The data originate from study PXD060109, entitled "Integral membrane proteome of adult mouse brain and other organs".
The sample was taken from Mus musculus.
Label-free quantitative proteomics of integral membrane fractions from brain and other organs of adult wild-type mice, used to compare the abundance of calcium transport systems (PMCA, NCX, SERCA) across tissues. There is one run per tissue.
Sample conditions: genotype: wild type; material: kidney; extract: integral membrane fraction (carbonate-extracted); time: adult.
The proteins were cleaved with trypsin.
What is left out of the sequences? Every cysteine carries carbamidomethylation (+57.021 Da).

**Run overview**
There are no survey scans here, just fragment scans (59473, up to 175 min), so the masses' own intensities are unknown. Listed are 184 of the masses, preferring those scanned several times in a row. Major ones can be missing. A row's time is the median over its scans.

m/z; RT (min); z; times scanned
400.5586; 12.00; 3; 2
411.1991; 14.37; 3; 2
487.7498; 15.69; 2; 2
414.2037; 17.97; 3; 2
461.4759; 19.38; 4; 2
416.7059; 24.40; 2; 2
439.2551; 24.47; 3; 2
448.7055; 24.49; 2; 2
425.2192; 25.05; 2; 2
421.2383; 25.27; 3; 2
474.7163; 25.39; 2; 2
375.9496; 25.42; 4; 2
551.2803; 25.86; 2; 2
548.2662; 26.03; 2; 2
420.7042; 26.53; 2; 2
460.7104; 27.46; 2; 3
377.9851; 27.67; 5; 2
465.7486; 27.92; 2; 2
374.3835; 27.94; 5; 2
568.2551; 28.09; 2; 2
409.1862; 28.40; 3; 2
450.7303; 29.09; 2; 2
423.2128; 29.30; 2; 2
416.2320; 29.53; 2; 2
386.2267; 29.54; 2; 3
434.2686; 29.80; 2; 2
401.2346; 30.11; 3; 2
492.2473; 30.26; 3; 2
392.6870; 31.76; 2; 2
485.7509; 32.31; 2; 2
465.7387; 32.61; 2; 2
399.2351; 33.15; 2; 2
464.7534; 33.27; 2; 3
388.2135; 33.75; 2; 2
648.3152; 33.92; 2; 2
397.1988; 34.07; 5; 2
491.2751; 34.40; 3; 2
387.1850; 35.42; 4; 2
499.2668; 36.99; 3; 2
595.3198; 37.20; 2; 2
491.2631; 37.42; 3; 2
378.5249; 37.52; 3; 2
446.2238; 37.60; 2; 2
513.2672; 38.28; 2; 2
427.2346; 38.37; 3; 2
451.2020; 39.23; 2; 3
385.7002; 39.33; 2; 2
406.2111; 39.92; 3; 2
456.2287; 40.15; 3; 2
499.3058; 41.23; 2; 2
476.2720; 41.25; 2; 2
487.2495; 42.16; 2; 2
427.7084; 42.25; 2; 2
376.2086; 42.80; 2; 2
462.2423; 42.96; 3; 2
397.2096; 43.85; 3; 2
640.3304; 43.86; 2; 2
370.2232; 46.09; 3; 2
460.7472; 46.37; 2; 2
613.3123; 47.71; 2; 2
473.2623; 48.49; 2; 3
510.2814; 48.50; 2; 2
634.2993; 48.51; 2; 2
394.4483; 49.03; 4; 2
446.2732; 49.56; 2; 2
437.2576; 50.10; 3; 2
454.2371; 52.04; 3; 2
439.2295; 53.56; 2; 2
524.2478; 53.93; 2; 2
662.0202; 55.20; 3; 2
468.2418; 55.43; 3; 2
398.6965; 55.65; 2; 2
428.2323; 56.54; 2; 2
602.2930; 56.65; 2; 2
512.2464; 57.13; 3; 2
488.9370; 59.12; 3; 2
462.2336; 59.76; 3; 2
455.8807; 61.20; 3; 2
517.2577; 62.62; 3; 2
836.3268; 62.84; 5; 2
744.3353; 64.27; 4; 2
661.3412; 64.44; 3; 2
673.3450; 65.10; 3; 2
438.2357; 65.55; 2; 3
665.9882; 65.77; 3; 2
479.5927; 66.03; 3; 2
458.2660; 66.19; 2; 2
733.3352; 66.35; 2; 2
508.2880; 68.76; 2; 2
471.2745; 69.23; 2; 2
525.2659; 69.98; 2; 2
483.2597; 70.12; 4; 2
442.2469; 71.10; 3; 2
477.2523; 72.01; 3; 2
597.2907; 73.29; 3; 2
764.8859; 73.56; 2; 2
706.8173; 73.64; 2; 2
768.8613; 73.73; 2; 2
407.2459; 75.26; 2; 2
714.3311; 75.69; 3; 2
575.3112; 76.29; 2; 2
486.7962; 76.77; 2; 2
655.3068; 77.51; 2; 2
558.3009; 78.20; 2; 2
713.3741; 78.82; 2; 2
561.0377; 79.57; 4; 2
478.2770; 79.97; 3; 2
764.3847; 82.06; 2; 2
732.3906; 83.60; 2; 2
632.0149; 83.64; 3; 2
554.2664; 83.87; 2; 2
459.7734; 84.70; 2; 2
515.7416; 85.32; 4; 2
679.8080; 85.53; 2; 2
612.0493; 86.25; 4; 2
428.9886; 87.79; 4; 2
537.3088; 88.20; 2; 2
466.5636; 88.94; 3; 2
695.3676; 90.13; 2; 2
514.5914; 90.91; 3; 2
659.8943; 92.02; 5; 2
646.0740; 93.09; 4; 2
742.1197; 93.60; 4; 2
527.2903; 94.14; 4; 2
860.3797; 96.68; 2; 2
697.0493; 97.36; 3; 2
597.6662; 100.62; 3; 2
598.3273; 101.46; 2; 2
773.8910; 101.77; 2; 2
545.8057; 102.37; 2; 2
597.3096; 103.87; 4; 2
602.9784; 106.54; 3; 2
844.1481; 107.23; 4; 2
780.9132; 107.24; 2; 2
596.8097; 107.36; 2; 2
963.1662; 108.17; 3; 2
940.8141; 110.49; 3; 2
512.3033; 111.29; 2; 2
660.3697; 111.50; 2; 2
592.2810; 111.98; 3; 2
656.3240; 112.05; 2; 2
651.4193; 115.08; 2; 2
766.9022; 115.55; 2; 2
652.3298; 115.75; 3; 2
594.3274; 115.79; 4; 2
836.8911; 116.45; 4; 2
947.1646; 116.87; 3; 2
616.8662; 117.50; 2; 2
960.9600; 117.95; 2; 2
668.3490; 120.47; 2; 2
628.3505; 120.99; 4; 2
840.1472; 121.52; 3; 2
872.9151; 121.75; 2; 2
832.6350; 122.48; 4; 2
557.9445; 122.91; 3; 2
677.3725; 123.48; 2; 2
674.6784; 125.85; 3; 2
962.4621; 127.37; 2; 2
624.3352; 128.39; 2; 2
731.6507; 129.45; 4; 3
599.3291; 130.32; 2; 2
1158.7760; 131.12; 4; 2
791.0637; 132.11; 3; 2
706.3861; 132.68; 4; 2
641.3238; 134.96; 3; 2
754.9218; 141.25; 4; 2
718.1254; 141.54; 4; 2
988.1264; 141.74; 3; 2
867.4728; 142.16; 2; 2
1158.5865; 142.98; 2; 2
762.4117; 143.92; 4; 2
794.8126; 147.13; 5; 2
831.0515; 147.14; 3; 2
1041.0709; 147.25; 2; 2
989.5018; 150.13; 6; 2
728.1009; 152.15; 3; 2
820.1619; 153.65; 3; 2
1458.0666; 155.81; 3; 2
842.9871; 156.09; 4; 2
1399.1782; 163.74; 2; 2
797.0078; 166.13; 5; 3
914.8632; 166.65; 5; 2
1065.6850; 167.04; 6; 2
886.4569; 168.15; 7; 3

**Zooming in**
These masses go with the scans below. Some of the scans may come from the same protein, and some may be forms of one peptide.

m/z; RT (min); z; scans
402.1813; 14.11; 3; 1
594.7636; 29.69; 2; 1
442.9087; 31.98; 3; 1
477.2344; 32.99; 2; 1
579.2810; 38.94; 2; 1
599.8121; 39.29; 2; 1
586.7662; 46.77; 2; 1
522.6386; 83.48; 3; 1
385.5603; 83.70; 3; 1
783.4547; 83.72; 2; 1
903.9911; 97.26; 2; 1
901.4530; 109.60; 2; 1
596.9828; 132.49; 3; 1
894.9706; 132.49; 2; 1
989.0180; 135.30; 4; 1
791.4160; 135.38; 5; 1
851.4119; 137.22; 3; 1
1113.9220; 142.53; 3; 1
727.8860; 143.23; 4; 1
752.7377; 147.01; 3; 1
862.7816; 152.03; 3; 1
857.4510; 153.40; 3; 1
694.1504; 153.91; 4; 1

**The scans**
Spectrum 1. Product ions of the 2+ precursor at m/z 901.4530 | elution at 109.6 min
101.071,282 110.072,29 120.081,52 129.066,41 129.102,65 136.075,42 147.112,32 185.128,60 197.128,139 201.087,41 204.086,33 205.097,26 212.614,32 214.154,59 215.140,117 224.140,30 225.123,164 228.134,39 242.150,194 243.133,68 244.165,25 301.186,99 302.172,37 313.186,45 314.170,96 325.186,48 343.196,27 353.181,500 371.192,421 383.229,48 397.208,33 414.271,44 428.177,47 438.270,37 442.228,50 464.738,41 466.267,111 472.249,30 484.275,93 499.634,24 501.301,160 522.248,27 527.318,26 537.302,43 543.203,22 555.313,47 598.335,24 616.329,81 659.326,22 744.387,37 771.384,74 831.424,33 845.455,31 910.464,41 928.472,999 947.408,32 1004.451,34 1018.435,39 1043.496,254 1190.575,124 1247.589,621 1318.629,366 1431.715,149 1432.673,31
Putative IDs:
1. ELQLAGFDPSQDSLGPK (confidence 99%)
Peak labels:
ion	m/z
imm. Q	101.071
imm. F	120.081
int(AG)	129.066
y1-18	129.102
y1	147.112
int(LA)	185.128
int(GF)	205.097
int(LQ-28)	214.154
a2	215.140
b2-18	225.123
int(LQ)	242.150
b2	243.133
y2	244.165
y3	301.186
int(QLA)	313.186
a3	343.196
b3-18	353.181
b3	371.192
y4	414.271
int(DPSQ)	428.177
y9^2	464.738
b4-18	466.267
b4	484.275
y5	501.301
y10^2	522.248
a5	527.318
b5-18	537.302
b5	555.313
y6	616.329
y7	744.387
y15-18^2	771.384
y8	831.424
y9-18	910.464
y9	928.472
y10	1043.496
y11	1190.575
y12	1247.589
y13	1318.629
y14	1431.715

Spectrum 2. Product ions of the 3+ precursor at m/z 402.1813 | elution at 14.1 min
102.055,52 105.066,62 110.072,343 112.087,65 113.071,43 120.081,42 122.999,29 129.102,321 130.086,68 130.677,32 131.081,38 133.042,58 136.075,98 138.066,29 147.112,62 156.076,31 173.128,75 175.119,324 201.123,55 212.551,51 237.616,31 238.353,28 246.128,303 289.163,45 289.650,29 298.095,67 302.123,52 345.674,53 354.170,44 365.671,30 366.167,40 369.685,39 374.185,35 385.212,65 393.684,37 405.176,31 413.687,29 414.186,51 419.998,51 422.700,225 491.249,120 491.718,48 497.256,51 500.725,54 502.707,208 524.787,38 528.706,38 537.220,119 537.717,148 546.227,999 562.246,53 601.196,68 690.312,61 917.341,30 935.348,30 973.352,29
Putative IDs:
1. ISCHTDCRR (confidence 99%)
Peak labels:
ion	m/z
imm. H	110.072
imm. R-17	112.087
imm. C(cam)	133.042
a2	173.128
y1	175.119
b2	201.123
y3-17^2	237.616
y3^2	246.128
int(CH)	298.095
y5^2	354.170
y6-18^2	413.687
y6-17^2	414.186
y6^2	422.700
y3	491.249
y7^2	502.707
y8-18^2	537.220
y8-17^2	537.717
y8^2	546.227

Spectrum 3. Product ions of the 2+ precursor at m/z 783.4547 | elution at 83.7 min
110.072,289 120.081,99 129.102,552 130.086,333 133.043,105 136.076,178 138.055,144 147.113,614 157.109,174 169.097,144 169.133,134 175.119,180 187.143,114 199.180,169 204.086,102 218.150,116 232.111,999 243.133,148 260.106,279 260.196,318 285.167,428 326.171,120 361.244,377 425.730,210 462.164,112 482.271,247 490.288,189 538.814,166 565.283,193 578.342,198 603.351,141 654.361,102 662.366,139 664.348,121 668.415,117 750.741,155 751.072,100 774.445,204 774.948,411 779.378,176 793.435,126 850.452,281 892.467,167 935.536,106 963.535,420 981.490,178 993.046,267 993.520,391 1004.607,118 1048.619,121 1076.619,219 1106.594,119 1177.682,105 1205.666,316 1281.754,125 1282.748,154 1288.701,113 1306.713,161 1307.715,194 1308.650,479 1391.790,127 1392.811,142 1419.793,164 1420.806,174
Putative IDs:
1. RQPPVSQGLLETLK (confidence 99%)
Peak labels:
ion	m/z
y1-18	129.102
y1-17	130.086
y1	147.113
int(LE)	243.133
y2	260.196
b2	285.167
y3	361.244
b8^2	425.730
b9^2	482.271
y4	490.288
b10^2	538.814
b5	578.342
parent-18^2	774.445
parent-17^2	774.948
b7	793.435
b8	850.452
a9	935.536
b9	963.535
a10	1048.619
b10	1076.619
b11	1205.666
b12-18	1288.701
b12	1306.713
b12+i	1307.715
y13-18	1391.790
b13	1419.793
b13+i	1420.806

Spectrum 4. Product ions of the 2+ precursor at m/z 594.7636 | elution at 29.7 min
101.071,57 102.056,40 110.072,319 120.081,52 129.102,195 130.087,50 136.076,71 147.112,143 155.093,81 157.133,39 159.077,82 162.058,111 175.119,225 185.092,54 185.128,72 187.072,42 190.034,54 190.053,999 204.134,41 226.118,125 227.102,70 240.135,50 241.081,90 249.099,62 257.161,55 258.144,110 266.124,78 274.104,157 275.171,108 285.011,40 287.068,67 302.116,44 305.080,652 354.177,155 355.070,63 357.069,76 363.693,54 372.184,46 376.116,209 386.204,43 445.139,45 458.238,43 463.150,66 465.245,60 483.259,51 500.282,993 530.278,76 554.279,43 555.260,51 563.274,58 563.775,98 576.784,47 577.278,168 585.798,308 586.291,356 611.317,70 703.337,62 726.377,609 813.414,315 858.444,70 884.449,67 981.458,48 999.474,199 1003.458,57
Putative IDs:
1. (ac)-M(ox)DASPEPQQK (confidence 99%)
Peak labels:
ion	m/z
imm. Q	101.071
imm. E	102.056
y1-18	129.102
y1-17	130.087
y1	147.112
int(AS)	159.077
a1	162.058
int(SP)	185.092
int(DA)	187.072
b1	190.053
int(PQ)	226.118
int(PE)	227.102
b2-64	241.081
y2-18	257.161
y2-17	258.144
int(DAS)	274.104
y2	275.171
b2-18	287.068
b2	305.080
int(PQQ)	354.177
y6^2	363.693
b3	376.116
y3-17	386.204
b4-18	445.139
b4	463.150
y4-17	483.259
y4	500.282
y5-18	611.317
y6	726.377
y7	813.414
y8	884.449
y9-18	981.458
y9	999.474

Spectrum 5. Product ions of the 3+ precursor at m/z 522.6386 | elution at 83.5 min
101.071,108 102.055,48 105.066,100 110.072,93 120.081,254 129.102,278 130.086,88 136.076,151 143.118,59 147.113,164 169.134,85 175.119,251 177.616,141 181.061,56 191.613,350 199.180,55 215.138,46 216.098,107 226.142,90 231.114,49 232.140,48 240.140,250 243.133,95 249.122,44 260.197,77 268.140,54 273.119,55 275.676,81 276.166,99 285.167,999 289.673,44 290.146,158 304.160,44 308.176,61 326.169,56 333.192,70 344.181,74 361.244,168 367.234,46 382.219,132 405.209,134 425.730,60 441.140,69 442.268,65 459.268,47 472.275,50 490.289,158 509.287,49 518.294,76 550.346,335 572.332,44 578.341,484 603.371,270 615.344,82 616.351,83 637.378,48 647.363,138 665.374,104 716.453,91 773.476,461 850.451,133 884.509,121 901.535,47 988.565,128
Same neutral mass as scan 3, in a different charge state and at about the same time. The peaks in common include that scan's b2, b5, b8, b8^2, y1, y2, y3 and y4.
Putative IDs:
1. RQPPVSQGLLETLK (confidence 99%)
Peak labels:
ion	m/z
imm. Q	101.071
imm. E	102.055
y1-18	129.102
y1-17	130.086
y1	147.113
b3^2	191.613
int(TL)	215.138
int(SQ)	216.098
b4^2	240.140
int(LE)	243.133
y2	260.197
b2-17	268.140
int(SQG)	273.119
b2	285.167
b5^2	289.673
int(LET-18)	326.169
b6^2	333.192
int(LET)	344.181
y3	361.244
b3	382.219
b8^2	425.730
y8-18^2	442.268
y4-18	472.275
y4	490.289
a5	550.346
b5	578.341
y5	603.371
a6	637.378
b6-18	647.363
b6	665.374
y6	716.453
y7	773.476
b8	850.451
y8-17	884.509
y8	901.535
y9	988.565

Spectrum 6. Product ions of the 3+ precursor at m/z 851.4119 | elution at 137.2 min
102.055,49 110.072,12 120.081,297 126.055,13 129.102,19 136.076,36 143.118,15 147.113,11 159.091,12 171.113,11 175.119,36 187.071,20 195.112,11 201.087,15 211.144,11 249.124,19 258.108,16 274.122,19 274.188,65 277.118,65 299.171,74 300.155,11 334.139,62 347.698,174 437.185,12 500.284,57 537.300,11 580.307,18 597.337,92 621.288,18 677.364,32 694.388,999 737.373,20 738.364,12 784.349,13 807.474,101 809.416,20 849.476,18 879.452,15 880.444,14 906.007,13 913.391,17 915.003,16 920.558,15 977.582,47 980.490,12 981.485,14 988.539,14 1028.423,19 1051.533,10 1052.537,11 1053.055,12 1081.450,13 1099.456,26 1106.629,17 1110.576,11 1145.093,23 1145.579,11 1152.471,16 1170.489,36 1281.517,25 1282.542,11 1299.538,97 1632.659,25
Putative IDs:
1. IGDSTFYEDAAEFEGLLPPPEVR (confidence 99%)
Peak labels:
ion	m/z
imm. E	102.055
imm. F	120.081
imm. Y	136.076
a2	143.118
b2	171.113
y1	175.119
int(DA)	187.071
int(PP)	195.112
int(AE)	201.087
int(LP)	211.144
int(TF)	249.124
int(DAA)	258.108
y2	274.188
int(EF)	277.118
y5^2	299.171
int(EGL)	300.155
int(FEG)	334.139
y6^2	347.698
y4	500.284
y5-17	580.307
y5	597.337
b6	621.288
y6-17	677.364
y6	694.388
b7	784.349
y7	807.474
b8	913.391
y8	920.558
y9	977.582
b9	1028.423
b10-18	1081.450
b10	1099.456
y10	1106.629
b11-18	1152.471
b11	1170.489
b12-18	1281.517
b12	1299.538
b15	1632.659

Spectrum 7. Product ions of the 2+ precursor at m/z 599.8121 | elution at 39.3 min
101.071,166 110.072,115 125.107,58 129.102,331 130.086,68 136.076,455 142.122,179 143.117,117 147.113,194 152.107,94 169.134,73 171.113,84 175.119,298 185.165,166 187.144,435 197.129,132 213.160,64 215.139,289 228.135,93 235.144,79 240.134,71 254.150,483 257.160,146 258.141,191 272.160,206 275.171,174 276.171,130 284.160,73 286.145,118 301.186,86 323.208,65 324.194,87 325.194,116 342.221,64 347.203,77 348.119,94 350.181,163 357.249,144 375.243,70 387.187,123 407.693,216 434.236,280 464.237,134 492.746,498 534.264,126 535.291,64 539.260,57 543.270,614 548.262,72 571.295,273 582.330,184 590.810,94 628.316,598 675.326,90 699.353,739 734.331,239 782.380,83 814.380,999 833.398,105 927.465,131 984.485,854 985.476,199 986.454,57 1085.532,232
Putative IDs:
1. LTGLDAGHSATR (confidence 99%)
Peak labels:
ion	m/z
imm. H	110.072
int(GL-28)	143.117
int(GL)	171.113
y1	175.119
a2	187.144
b2-18	197.129
b2	215.139
b3-18	254.150
b3	272.160
y3	347.203
y7^2	350.181
int(TGLD)	387.187
y8^2	407.693
y4	434.236
y9^2	464.237
y10^2	492.746
y11-18^2	534.264
y11^2	543.270
y5	571.295
parent-18^2	590.810
y6	628.316
y7	699.353
y8	814.380
y9	927.465
y10	984.485
y11	1085.532

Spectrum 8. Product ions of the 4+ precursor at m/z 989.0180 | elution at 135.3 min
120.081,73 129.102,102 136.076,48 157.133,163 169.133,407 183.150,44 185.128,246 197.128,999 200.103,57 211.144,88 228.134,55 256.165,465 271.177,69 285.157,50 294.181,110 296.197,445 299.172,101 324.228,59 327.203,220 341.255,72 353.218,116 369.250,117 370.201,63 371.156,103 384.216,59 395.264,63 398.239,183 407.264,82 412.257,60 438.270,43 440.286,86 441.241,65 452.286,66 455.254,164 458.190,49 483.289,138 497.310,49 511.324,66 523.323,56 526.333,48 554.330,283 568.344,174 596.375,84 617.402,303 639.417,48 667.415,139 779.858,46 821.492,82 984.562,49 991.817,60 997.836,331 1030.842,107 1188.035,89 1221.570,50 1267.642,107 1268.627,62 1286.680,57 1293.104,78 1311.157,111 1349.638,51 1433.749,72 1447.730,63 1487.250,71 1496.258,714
Putative IDs:
1. AIAIAAGVPVVPGTDSPISSLHEAHEFSNTYGFPIIFK (confidence 99%)
Peak labels:
ion	m/z
imm. F	120.081
y1-18	129.102
imm. Y	136.076
a2	157.133
int(VP-28)	169.133
int(PI-28)	183.150
b2	185.128
int(VP)	197.128
int(AAG)	200.103
int(PI)	211.144
int(AGV)	228.134
b3	256.165
y2	294.181
int(VPV)	296.197
int(AAGV)	299.172
int(PII)	324.228
int(AIAA)	327.203
a4	341.255
int(GVPV)	353.218
b4	369.250
int(PGTD)	371.156
int(VPVV)	395.264
y3	407.264
b5	440.286
int(PGTDS)	458.190
b6	511.324
b7	568.344
y5	617.402
a8	639.417
b8	667.415
y7	821.492
y8	984.562
y28^3	1030.842
y22^2	1267.642
y11	1286.680
y23^2	1311.157
y12	1433.749

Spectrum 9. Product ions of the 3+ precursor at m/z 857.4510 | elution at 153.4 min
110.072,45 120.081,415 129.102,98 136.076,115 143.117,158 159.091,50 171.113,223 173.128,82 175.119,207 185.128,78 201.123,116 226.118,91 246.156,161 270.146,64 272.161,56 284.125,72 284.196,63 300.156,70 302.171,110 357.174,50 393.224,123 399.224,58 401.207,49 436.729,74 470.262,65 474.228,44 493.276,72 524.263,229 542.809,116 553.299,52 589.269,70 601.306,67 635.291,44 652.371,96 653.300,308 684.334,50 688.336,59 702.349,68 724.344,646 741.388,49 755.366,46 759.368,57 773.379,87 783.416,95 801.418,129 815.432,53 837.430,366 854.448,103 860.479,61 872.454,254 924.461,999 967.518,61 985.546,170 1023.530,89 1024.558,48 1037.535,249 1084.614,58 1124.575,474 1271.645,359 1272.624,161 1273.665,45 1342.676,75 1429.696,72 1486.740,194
Putative IDs:
1. VALDAMSLALVGSAFSISLAEMFAR (confidence 99%)
Peak labels:
ion	m/z
imm. F	120.081
a2	143.117
b2	171.113
int(SL-28)	173.128
y1	175.119
int(AL)	185.128
int(SL)	201.123
y2	246.156
int(SLA)	272.161
b3	284.196
int(ALD)	300.156
y3	393.224
b4	399.224
b5	470.262
y4	524.263
b6	601.306
y5-18	635.291
y5	653.300
b7	688.336
y6	724.344
b8-18	783.416
b8	801.418
y7	837.430
b9-18	854.448
b9	872.454
y8	924.461
b10-18	967.518
b10	985.546
y9	1037.535
b11	1084.614
y10	1124.575
y11	1271.645
y12	1342.676
y14	1486.740

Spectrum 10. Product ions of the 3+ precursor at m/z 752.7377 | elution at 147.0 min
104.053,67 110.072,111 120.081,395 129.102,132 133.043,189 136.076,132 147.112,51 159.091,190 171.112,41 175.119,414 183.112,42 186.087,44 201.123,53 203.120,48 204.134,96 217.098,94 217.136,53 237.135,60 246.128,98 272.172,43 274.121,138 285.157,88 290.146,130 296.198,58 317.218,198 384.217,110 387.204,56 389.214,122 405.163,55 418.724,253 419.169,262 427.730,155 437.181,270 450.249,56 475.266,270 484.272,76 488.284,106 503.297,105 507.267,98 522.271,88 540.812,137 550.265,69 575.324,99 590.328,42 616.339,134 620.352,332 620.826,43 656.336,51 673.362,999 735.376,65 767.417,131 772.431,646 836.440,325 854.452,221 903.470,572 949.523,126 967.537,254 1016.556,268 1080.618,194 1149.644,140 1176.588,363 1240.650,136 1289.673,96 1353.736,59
Putative IDs:
1. HVNVGIFSLLCLMVGQVVDR (confidence 99%)
Peak labels:
ion	m/z
imm. M	104.053
imm. H	110.072
imm. F	120.081
imm. C(cam)	133.043
int(GI)	171.112
y1	175.119
int(SL-18)	183.112
int(GQ)	186.087
int(SL)	201.123
b2	237.135
int(LC-28)	246.128
int(LC)	274.121
int(VGQ)	285.157
y2	290.146
b7^2	384.217
int(LLC)	387.204
y3	389.214
int(CLM)	405.163
b8-18^2	418.724
b8^2	427.730
b4	450.249
b9-18^2	475.266
b9^2	484.272
y4	488.284
b5	507.267
b10^2	540.812
y5	616.339
b6	620.352
b11^2	620.826
y6-17	656.336
y6	673.362
b7	767.417
y7	772.431
b8-18	836.440
b8	854.452
y8	903.470
b9-18	949.523
b9	967.537
y9	1016.556
b10	1080.618
y10	1176.588
b11	1240.650
y11	1289.673
b12	1353.736

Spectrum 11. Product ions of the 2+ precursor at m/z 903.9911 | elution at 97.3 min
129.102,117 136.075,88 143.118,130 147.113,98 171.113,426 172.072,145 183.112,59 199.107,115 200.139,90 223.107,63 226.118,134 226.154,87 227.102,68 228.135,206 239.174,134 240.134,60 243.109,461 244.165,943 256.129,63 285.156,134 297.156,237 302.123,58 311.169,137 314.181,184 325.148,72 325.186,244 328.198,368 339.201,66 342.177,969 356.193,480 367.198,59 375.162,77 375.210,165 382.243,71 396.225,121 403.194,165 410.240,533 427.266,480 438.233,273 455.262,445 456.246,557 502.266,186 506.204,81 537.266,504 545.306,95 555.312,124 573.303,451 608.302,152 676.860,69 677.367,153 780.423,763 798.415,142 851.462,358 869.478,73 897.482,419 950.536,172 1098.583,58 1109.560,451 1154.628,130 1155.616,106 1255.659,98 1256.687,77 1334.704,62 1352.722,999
Putative IDs:
1. VAGNIPTGFVAPQVPDPK (confidence 99%)
Peak labels:
ion	m/z
y1-18	129.102
a2	143.118
y1	147.113
b2	171.113
int(GN)	172.072
int(PT)	199.107
a3	200.139
int(PQ)	226.118
y2-18	226.154
b3	228.135
int(AGN)	243.109
y2	244.165
int(PTG)	256.129
int(GNI)	285.156
int(APQ)	297.156
a4	314.181
b4-17	325.148
int(NIP)	325.186
b4	342.177
int(AGNI)	356.193
int(VAPQ)	396.225
int(PTGF)	403.194
a5	427.266
b5-17	438.233
b5	455.262
y4	456.246
int(PTGFV)	502.266
int(PQVPD)	537.266
y5	555.312
int(PTGFVA)	573.303
y13^2	676.860
y7	780.423
y8	851.462
y9	950.536
y11	1154.628
y12	1255.659
b14-17	1334.704
y13	1352.722

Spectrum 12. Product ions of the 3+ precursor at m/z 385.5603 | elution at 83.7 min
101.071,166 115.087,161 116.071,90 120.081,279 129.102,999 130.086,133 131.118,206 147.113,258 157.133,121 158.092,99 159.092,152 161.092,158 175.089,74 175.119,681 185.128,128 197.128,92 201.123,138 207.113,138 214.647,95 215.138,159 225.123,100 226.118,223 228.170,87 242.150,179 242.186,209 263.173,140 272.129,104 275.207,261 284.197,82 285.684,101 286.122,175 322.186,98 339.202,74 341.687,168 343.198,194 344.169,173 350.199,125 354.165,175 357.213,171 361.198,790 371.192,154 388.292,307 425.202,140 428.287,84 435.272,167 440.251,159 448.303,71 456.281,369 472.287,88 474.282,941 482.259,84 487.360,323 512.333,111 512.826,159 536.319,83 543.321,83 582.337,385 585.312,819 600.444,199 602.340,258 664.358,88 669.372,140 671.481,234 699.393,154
Putative IDs:
1. VKDLPQLWR (confidence 98%)
Peak labels:
ion	m/z
imm. Q	101.071
y1-17	158.092
imm. W	159.092
y1	175.119
b2	228.170
int(LPQ)	339.202
y5-17^2	341.687
b3	343.198
y2-17	344.169
y5^2	350.199
int(KDL)	357.213
y2	361.198
a4	428.287
b4	456.281
y3	474.282
y4-17	585.312
y4	602.340
y5	699.393
Probable second peptide in the scan: LQELALVLKK, 3+, precursor 385.59. Ions: y1 147.113, b2 242.150, y2 275.207, b3 371.192, y3 388.292, y4 487.360, y5 600.444, y6 671.481

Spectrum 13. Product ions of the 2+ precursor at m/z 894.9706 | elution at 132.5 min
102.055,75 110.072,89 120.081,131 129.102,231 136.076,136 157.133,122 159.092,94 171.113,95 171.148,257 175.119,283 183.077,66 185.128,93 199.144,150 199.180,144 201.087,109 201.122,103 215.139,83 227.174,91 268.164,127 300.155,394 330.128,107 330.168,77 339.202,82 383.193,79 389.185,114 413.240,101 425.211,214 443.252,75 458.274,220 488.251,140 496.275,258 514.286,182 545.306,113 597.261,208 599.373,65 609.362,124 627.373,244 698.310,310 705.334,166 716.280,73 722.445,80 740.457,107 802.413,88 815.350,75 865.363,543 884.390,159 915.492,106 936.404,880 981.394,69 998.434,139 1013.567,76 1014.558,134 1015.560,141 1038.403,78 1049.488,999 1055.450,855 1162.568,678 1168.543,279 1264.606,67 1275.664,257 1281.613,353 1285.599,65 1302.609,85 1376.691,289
Putative IDs:
1. ALDITLLLACCSPSVR (confidence 99%)
Peak labels:
ion	m/z
a2	157.133
y1	175.119
b2	185.128
int(LL-28)	199.180
int(IT)	215.139
int(LL)	227.174
b3	300.155
int(DIT)	330.168
b4	413.240
int(LDIT)	443.252
y4	458.274
b5-18	496.275
b5	514.286
y5	545.306
a6	599.373
b6-18	609.362
b6	627.373
y6	705.334
b7-18	722.445
b7	740.457
y7	865.363
y8	936.404
y9	1049.488
y10	1162.568
y11	1275.664
y12	1376.691
Probable second peptide in the scan: VVSAMVNSLDDNGVLIGNWTGDYSR, 3+, precursor 894.77. Ions: b2 199.144, y3 425.211, b5 488.251, y5 597.261, y6 698.310, y7 884.390, y8 998.434, y9 1055.450, y10 1168.543, b13 1302.609

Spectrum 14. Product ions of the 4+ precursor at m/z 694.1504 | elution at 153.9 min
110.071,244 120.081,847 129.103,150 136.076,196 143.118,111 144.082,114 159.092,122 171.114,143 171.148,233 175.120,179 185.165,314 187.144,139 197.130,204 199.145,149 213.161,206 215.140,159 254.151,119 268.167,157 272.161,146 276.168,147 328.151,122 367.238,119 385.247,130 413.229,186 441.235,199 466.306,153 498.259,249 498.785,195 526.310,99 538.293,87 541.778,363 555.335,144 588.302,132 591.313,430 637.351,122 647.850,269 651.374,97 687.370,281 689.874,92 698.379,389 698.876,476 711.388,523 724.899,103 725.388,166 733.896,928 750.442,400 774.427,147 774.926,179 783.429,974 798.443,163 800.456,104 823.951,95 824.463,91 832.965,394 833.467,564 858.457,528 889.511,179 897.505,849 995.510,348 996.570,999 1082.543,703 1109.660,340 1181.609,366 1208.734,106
Putative IDs:
1. VPIPTELFVIVVATIVSHFGQLHTR (confidence 98%)
Peak labels:
ion	m/z
imm. H	110.071
imm. F	120.081
int(VA-28)	143.118
int(VA)	171.114
int(VV-28)	171.148
y1	175.120
int(VI-28)	185.165
int(TI-28)	187.144
b2	197.130
int(VV)	199.145
int(VI)	213.161
int(TI)	215.140
int(VAT-18)	254.151
int(VAT)	272.161
y2	276.168
int(PTE)	328.151
int(VATI)	385.247
y3	413.229
int(IPTE)	441.235
y8^2	498.259
y4	526.310
y9^2	541.778
int(PTELF)	588.302
y10^2	591.313
b6	637.351
y11^2	647.850
int(PIPTEL)	651.374
int(PTELFV)	687.370
y12-17^2	689.874
y12^2	698.379
y12^2+i	698.876
y6	711.388
y13-18^2	724.899
y13-17^2	725.388
y13^2	733.896
b7	750.442
y14-18^2	774.427
y14-17^2	774.926
y14^2	783.429
y15-18^2	823.951
y15-17^2	824.463
y15^2	832.965
b23^3	833.467
y7	858.457
y16^2	889.511
b8	897.505
y8	995.510
b9	996.570
y9	1082.543
b10	1109.660
y10	1181.609
b11	1208.734

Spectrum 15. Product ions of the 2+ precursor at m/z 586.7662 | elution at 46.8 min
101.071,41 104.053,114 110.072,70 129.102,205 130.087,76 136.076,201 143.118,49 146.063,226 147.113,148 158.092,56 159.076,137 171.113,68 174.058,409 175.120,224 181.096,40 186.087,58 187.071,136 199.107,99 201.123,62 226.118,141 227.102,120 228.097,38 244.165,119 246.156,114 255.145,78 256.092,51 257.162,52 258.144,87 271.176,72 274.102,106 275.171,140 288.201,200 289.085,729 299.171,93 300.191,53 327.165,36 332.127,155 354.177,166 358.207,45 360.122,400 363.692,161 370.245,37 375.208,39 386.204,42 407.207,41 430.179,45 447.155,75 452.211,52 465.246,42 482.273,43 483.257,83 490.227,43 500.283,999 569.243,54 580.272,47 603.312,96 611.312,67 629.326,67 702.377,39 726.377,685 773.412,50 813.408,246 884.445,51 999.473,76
Against scan 4, this peptide measures about 15.99 Da lighter. Recurring here: scan 4's y1, y2, y4, y6, y6^2, y7, y8 and y9. Moved by the same mass: that scan's b1 to 174.058, b2 to 289.085, b3 to 360.122, b4 to 447.155.
Putative IDs:
1. (ac)-MDASPEPQQK (confidence 99%)
Peak labels:
ion	m/z
imm. Q	101.071
imm. M	104.053
y1-18	129.102
y1-17	130.087
a1	146.063
y1	147.113
int(AS)	159.076
b1	174.058
int(DA)	187.071
int(PE-28)	199.107
int(PQ)	226.118
int(PE)	227.102
int(DAS-18)	256.092
y2-18	257.162
y2-17	258.144
int(DAS)	274.102
y2	275.171
b2	289.085
a3	332.127
int(PQQ)	354.177
b3	360.122
y6^2	363.692
y3-17	386.204
y7^2	407.207
b4	447.155
int(PEPQ)	452.211
y4-18	482.273
y4-17	483.257
y4	500.283
int(PEPQQ)	580.272
y5-18	611.312
y5	629.326
y6	726.377
y7	813.408
y8	884.445
y9	999.473

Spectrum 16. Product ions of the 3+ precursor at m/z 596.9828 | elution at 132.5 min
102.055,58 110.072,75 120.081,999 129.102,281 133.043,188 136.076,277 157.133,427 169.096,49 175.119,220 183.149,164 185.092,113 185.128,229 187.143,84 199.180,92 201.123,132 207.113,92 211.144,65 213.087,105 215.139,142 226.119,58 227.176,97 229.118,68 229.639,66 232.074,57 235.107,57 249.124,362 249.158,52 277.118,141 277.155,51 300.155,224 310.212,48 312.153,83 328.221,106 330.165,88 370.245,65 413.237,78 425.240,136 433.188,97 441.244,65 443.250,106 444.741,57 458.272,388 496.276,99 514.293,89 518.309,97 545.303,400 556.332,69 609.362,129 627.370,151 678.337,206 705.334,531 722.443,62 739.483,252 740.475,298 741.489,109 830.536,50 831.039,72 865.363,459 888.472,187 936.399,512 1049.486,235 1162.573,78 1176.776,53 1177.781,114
The same neutral mass as scan 13, in a different charge state and at about the same time. The peaks in common include scan 13's y1, y4, y5, y6, y7, y8, y9 and y10.
Putative IDs:
1. ALDITLLLACCSPSVR (confidence 99%)
Peak labels:
ion	m/z
imm. C(cam)	133.043
a2	157.133
y1	175.119
int(SP)	185.092
b2	185.128
int(IT-28)	187.143
int(LL-28)	199.180
int(LD-28)	201.123
int(IT)	215.139
int(LL)	227.176
int(LD)	229.118
y4^2	229.639
int(AC)	232.074
b3	300.155
int(ITL-18)	310.212
int(DIT-18)	312.153
int(ITL)	328.221
int(DIT)	330.165
b4	413.237
y7^2	433.188
y4-17	441.244
int(LDIT)	443.250
y4	458.272
b5-18	496.276
y5	545.303
b6-18	609.362
b6	627.370
y6	705.334
b7-18	722.443
y7	865.363
y8	936.399
y9	1049.486
y10	1162.573

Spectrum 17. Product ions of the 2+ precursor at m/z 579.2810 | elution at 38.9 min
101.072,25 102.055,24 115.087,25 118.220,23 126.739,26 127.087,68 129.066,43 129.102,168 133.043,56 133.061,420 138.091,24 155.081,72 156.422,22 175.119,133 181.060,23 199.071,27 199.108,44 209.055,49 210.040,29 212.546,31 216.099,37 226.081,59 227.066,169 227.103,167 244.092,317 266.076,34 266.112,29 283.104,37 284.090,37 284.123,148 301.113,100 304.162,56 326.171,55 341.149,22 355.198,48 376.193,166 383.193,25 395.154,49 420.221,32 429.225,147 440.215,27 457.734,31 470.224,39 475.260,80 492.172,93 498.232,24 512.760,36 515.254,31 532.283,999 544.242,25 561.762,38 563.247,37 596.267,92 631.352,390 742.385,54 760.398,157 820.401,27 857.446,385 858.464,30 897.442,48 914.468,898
Putative IDs:
1. DQGPEVGVSNR (confidence 99%)
Peak labels:
ion	m/z
imm. Q	101.072
imm. E	102.055
int(GP-28)	127.087
int(GP)	155.081
y1	175.119
int(PE-28)	199.108
a2	216.099
b2-18	226.081
b2-17	227.066
int(PE)	227.103
b2	244.092
int(GPE-18)	266.112
b3-18	283.104
b3-17	284.090
int(GPE)	284.123
b3	301.113
int(PEV)	326.171
y3	376.193
int(GPEV)	383.193
y8-18^2	420.221
y8^2	429.225
y9^2	457.734
y4	475.260
y10-18^2	512.760
y5-17	515.254
y5	532.283
y6	631.352
y7-18	742.385
y7	760.398
y8	857.446
y9-17	897.442
y9	914.468

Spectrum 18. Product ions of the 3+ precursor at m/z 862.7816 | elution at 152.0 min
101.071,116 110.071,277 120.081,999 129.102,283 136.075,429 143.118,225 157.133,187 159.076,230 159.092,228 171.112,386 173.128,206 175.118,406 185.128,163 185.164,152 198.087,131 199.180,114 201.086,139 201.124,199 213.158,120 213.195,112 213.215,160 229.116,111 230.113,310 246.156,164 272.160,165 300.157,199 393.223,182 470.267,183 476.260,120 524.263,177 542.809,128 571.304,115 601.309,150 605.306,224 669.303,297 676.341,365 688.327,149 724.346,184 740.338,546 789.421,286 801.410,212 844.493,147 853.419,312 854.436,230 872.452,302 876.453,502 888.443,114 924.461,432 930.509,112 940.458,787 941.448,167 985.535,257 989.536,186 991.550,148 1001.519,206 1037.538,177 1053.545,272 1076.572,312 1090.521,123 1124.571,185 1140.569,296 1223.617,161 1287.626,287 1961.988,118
Relative to scan 9, this peptide measures about 15.99 Da heavier. The peaks in common include scan 9's b6, b7, b8, b9, b10, y1, y2 and y3. Moved by the same mass: that scan's y5 to 669.303, y6 to 740.338, y7 to 853.419, y8 to 940.458, y9 to 1053.545.
Putative IDs:
1. VALDAMSLALVGSAFSISLAEM(ox)FAR (confidence 99%)
Peak labels:
ion	m/z
imm. F	120.081
a2	143.118
int(AL-28)	157.133
int(SA)	159.076
b2	171.112
int(SL-28)	173.128
y1	175.118
int(AL)	185.128
int(LV-28)	185.164
int(AE)	201.086
int(SL)	201.124
int(LV)	213.158
int(LD)	229.116
y2	246.156
int(SLA)	272.160
int(ALD)	300.157
y3	393.223
b5	470.267
y4-64	476.260
b6	601.309
y5-64	605.306
y5	669.303
y6-64	676.341
b7	688.327
y6	740.338
y7-64	789.421
b8	801.410
y7	853.419
b9-18	854.436
b9	872.452
y8-64	876.453
y8	940.458
b10	985.535
y9-64	989.536
y9	1053.545
y10-64	1076.572
y10	1140.569
y11	1287.626

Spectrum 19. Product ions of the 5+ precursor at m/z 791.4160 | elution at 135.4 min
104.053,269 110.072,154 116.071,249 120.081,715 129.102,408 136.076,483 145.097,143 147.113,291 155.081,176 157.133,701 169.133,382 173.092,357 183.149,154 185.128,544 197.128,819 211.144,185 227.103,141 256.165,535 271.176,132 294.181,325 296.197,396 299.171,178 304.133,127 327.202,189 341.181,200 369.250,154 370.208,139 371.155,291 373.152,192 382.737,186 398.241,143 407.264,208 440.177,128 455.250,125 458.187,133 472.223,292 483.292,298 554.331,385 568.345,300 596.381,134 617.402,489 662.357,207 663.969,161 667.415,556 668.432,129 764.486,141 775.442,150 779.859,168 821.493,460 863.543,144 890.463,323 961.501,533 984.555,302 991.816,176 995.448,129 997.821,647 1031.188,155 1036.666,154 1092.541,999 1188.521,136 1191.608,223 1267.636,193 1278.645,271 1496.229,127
The same neutral mass as scan 8, at another charge and at about the same time. Shared peaks include that scan's b7, b8, y2, y3, y5, y7, y8 and y22^2.
Putative IDs:
1. AIAIAAGVPVVPGTDSPISSLHEAHEFSNTYGFPIIFK (confidence 90%)
Peak labels:
ion	m/z
imm. H	110.072
imm. F	120.081
y1-18	129.102
imm. Y	136.076
y1	147.113
int(PG)	155.081
a2	157.133
int(VP-28)	169.133
int(PI-28)	183.149
b2	185.128
int(VP)	197.128
int(PI)	211.144
b3	256.165
y2	294.181
int(VPV)	296.197
int(AAGV)	299.171
int(AIAA)	327.202
b4	369.250
int(PGTD)	371.155
y6^2	382.737
y3	407.264
int(PGTDS)	458.187
b7	568.345
y5	617.402
b8	667.415
y7	821.493
b10	863.543
y8	984.555
y27^3	997.821
y22^2	1267.636
y27^2	1496.229

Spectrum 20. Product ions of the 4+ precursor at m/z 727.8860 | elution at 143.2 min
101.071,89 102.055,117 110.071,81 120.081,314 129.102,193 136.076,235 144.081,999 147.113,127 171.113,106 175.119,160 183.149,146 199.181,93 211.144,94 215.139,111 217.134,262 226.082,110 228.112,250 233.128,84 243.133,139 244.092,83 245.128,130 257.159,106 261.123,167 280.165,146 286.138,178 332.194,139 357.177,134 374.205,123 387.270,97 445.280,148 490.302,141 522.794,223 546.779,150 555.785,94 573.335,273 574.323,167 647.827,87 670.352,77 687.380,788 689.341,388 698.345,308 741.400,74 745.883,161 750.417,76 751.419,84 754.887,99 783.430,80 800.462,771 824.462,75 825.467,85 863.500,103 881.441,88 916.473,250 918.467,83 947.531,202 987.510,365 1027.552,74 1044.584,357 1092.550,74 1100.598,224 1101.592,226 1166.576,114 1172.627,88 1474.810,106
Putative IDs:
1. LGDPAEYAHLVQTIIENPFLNGEVIR (confidence 98%)
Peak labels:
ion	m/z
imm. Q	101.071
imm. E	102.055
imm. H	110.071
imm. F	120.081
imm. Y	136.076
b2	171.113
y1	175.119
int(TI)	215.139
int(PF-28)	217.134
int(EN-18)	226.082
int(IE)	243.133
int(EN)	244.092
int(PF)	245.128
b3	286.138
int(IEN)	357.177
y3	387.270
y9^2	522.794
y5	573.335
b12^2	647.827
y6-17	670.352
y6	687.380
b13-18^2	689.341
b13^2	698.345
b14-18^2	745.883
b14^2	754.887
y7-17	783.430
y7	800.462
y8	947.531
y9-17	1027.552
y9	1044.584
b11	1166.576

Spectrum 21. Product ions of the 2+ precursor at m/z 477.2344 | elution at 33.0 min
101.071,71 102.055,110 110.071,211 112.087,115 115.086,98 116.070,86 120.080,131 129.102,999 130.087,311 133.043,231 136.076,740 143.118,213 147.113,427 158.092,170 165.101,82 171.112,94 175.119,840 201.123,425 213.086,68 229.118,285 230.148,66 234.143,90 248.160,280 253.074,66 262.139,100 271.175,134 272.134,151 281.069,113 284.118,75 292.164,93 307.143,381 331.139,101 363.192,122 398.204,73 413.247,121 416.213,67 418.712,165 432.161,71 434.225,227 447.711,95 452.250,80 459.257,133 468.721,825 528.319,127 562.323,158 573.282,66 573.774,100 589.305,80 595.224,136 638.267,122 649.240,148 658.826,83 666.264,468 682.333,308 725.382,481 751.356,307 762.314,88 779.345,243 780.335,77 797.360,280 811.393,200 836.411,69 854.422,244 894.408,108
Putative IDs:
1. RDCYAIR (confidence 99%)
Peak labels:
ion	m/z
imm. R-17	112.087
imm. C(cam)	133.043
imm. Y	136.076
y1-17	158.092
y1	175.119
y2-17	271.175
b2	272.134
b3	432.161
parent-17^2	468.721
b4	595.224
a5	638.267
b5-17	649.240
b5	666.264
y5	682.333
a6	751.356
b6-17	762.314
b6	779.345
y6-17	780.335
y6	797.360

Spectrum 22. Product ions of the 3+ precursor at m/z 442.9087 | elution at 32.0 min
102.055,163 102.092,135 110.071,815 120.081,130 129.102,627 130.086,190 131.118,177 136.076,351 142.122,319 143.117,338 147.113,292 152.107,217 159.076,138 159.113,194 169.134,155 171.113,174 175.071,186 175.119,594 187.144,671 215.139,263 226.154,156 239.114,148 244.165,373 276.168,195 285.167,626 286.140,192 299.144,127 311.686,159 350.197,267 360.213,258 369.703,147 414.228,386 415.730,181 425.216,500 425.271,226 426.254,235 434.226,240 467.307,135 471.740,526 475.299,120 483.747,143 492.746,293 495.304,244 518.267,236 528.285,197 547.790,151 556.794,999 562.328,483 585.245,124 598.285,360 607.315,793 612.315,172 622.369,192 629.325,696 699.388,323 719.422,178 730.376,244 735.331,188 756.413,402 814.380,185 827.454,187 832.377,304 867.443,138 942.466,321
Against scan 7, this peptide measures about 128.09 Da heavier. Recurring here: that scan's b2. Moved by the same mass: scan 7's y3 to 475.299 (y4 here), y4 to 562.328 (y5 here), y5 to 699.388 (y6 here), y6 to 756.413 (y7 here), y7 to 827.454 (y8 here).
Putative IDs:
1. LTGLDAGHSATRK (confidence 99%)
Peak labels:
ion	m/z
imm. H	110.071
y1-18	129.102
y1-17	130.086
int(GL-28)	143.117
y1	147.113
int(TG)	159.076
int(GL)	171.113
a2	187.144
b2	215.139
a3	244.165
int(GLD)	286.140
y6^2	350.197
y7-18^2	369.703
y8^2	414.228
y9^2	471.740
y4	475.299
y10^2	528.285
y11-18^2	547.790
y11^2	556.794
y5	562.328
y12^2	607.315
y6	699.388
y7	756.413
y8	827.454
y9	942.466

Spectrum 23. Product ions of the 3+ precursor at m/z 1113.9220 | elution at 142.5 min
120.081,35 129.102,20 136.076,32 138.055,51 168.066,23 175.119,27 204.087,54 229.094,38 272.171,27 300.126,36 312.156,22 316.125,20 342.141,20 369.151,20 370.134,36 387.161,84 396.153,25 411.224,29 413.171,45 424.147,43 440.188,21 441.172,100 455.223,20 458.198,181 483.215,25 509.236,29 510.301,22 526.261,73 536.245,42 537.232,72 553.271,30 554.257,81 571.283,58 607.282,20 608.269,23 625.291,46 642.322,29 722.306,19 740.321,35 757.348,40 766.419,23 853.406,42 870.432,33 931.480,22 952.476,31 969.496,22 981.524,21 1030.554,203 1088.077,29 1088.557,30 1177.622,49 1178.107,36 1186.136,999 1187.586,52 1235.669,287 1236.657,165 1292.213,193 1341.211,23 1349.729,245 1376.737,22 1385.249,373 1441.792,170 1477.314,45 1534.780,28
Putative IDs:
1. ASNNALADLVPVDVVVNTSLAAAWYSGVNRPR (confidence 90%)
Peak labels:
ion	m/z
imm. Y	136.076
y1	175.119
int(NN)	229.094
y2	272.171
int(PVD)	312.156
int(SNN)	316.125
b4-18	369.151
b4-17	370.134
b4	387.161
int(VPVD)	411.224
b5-18	440.188
b5-17	441.172
b5	458.198
b6-18	553.271
b6-17	554.257
b6	571.283
b7-17	625.291
b7	642.322
b8-17	740.321
b8	757.348
b9-17	853.406
b9	870.432
y17^2	931.480
b10-17	952.476
b10	969.496
y19^2	1030.554
y20^2	1088.077
y22-17^2	1177.622
y22^2	1186.136
y10-18	1187.586
y23^2	1235.669
y24^2	1292.213
y25-17^2	1341.211
y25^2	1349.729
y26-17^2	1376.737
y26^2	1385.249
y27^2	1441.792
y28^2	1477.314
b30^2	1534.780

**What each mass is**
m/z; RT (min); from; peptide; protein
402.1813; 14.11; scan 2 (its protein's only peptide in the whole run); ISCHTDCRR; Eva1a (rests on one peptide)
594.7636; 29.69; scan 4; (ac)-M(ox)DASPEPQQK; Slc26a1
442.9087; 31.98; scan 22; LTGLDAGHSATRK; Slc26a1
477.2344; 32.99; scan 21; RDCYAIR; Slc26a1
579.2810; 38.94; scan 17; DQGPEVGVSNR; Slc26a1
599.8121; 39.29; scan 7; LTGLDAGHSATR; Slc26a1
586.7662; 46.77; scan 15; (ac)-MDASPEPQQK; Slc26a1
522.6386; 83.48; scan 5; RQPPVSQGLLETLK; Slc26a1
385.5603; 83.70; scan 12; VKDLPQLWR; Slc26a1
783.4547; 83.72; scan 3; RQPPVSQGLLETLK; Slc26a1
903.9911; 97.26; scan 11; VAGNIPTGFVAPQVPDPK; Slc26a1
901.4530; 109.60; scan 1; ELQLAGFDPSQDSLGPK; Slc26a1
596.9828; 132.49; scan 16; ALDITLLLACCSPSVR; Slc26a1
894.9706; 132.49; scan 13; ALDITLLLACCSPSVR; Slc26a1
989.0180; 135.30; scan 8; AIAIAAGVPVVPGTDSPISSLHEAHEFSNTYGFPIIFK; a variant or close relative of Pc
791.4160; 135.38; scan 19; AIAIAAGVPVVPGTDSPISSLHEAHEFSNTYGFPIIFK; a variant or close relative of Pc
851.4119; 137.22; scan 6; IGDSTFYEDAAEFEGLLPPPEVR; Slc26a1
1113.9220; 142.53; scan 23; ASNNALADLVPVDVVVNTSLAAAWYSGVNRPR; Far1
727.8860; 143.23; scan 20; LGDPAEYAHLVQTIIENPFLNGEVIR; Hsd17b10
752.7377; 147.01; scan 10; HVNVGIFSLLCLMVGQVVDR; Slc26a1
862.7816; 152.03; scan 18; VALDAMSLALVGSAFSISLAEM(ox)FAR; Slc26a1
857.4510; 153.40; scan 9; VALDAMSLALVGSAFSISLAEMFAR; Slc26a1
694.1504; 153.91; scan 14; VPIPTELFVIVVATIVSHFGQLHTR; Slc26a1

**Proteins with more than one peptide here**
- Scans 1, 3, 4, 5, 6, 7, 9, 10, 11, 12, 13, 14, 15, 16, 17, 18, 21 and 22: 14 peptides of Sulfate anion transporter 1 (Slc26a1, P58735). These scans cover residues 1-10, 19-32, 120-156, 178-184, 295-319, 324-341, 346-370, 462-470, 521-543, 566-589 and 644-659 of its 704 residues.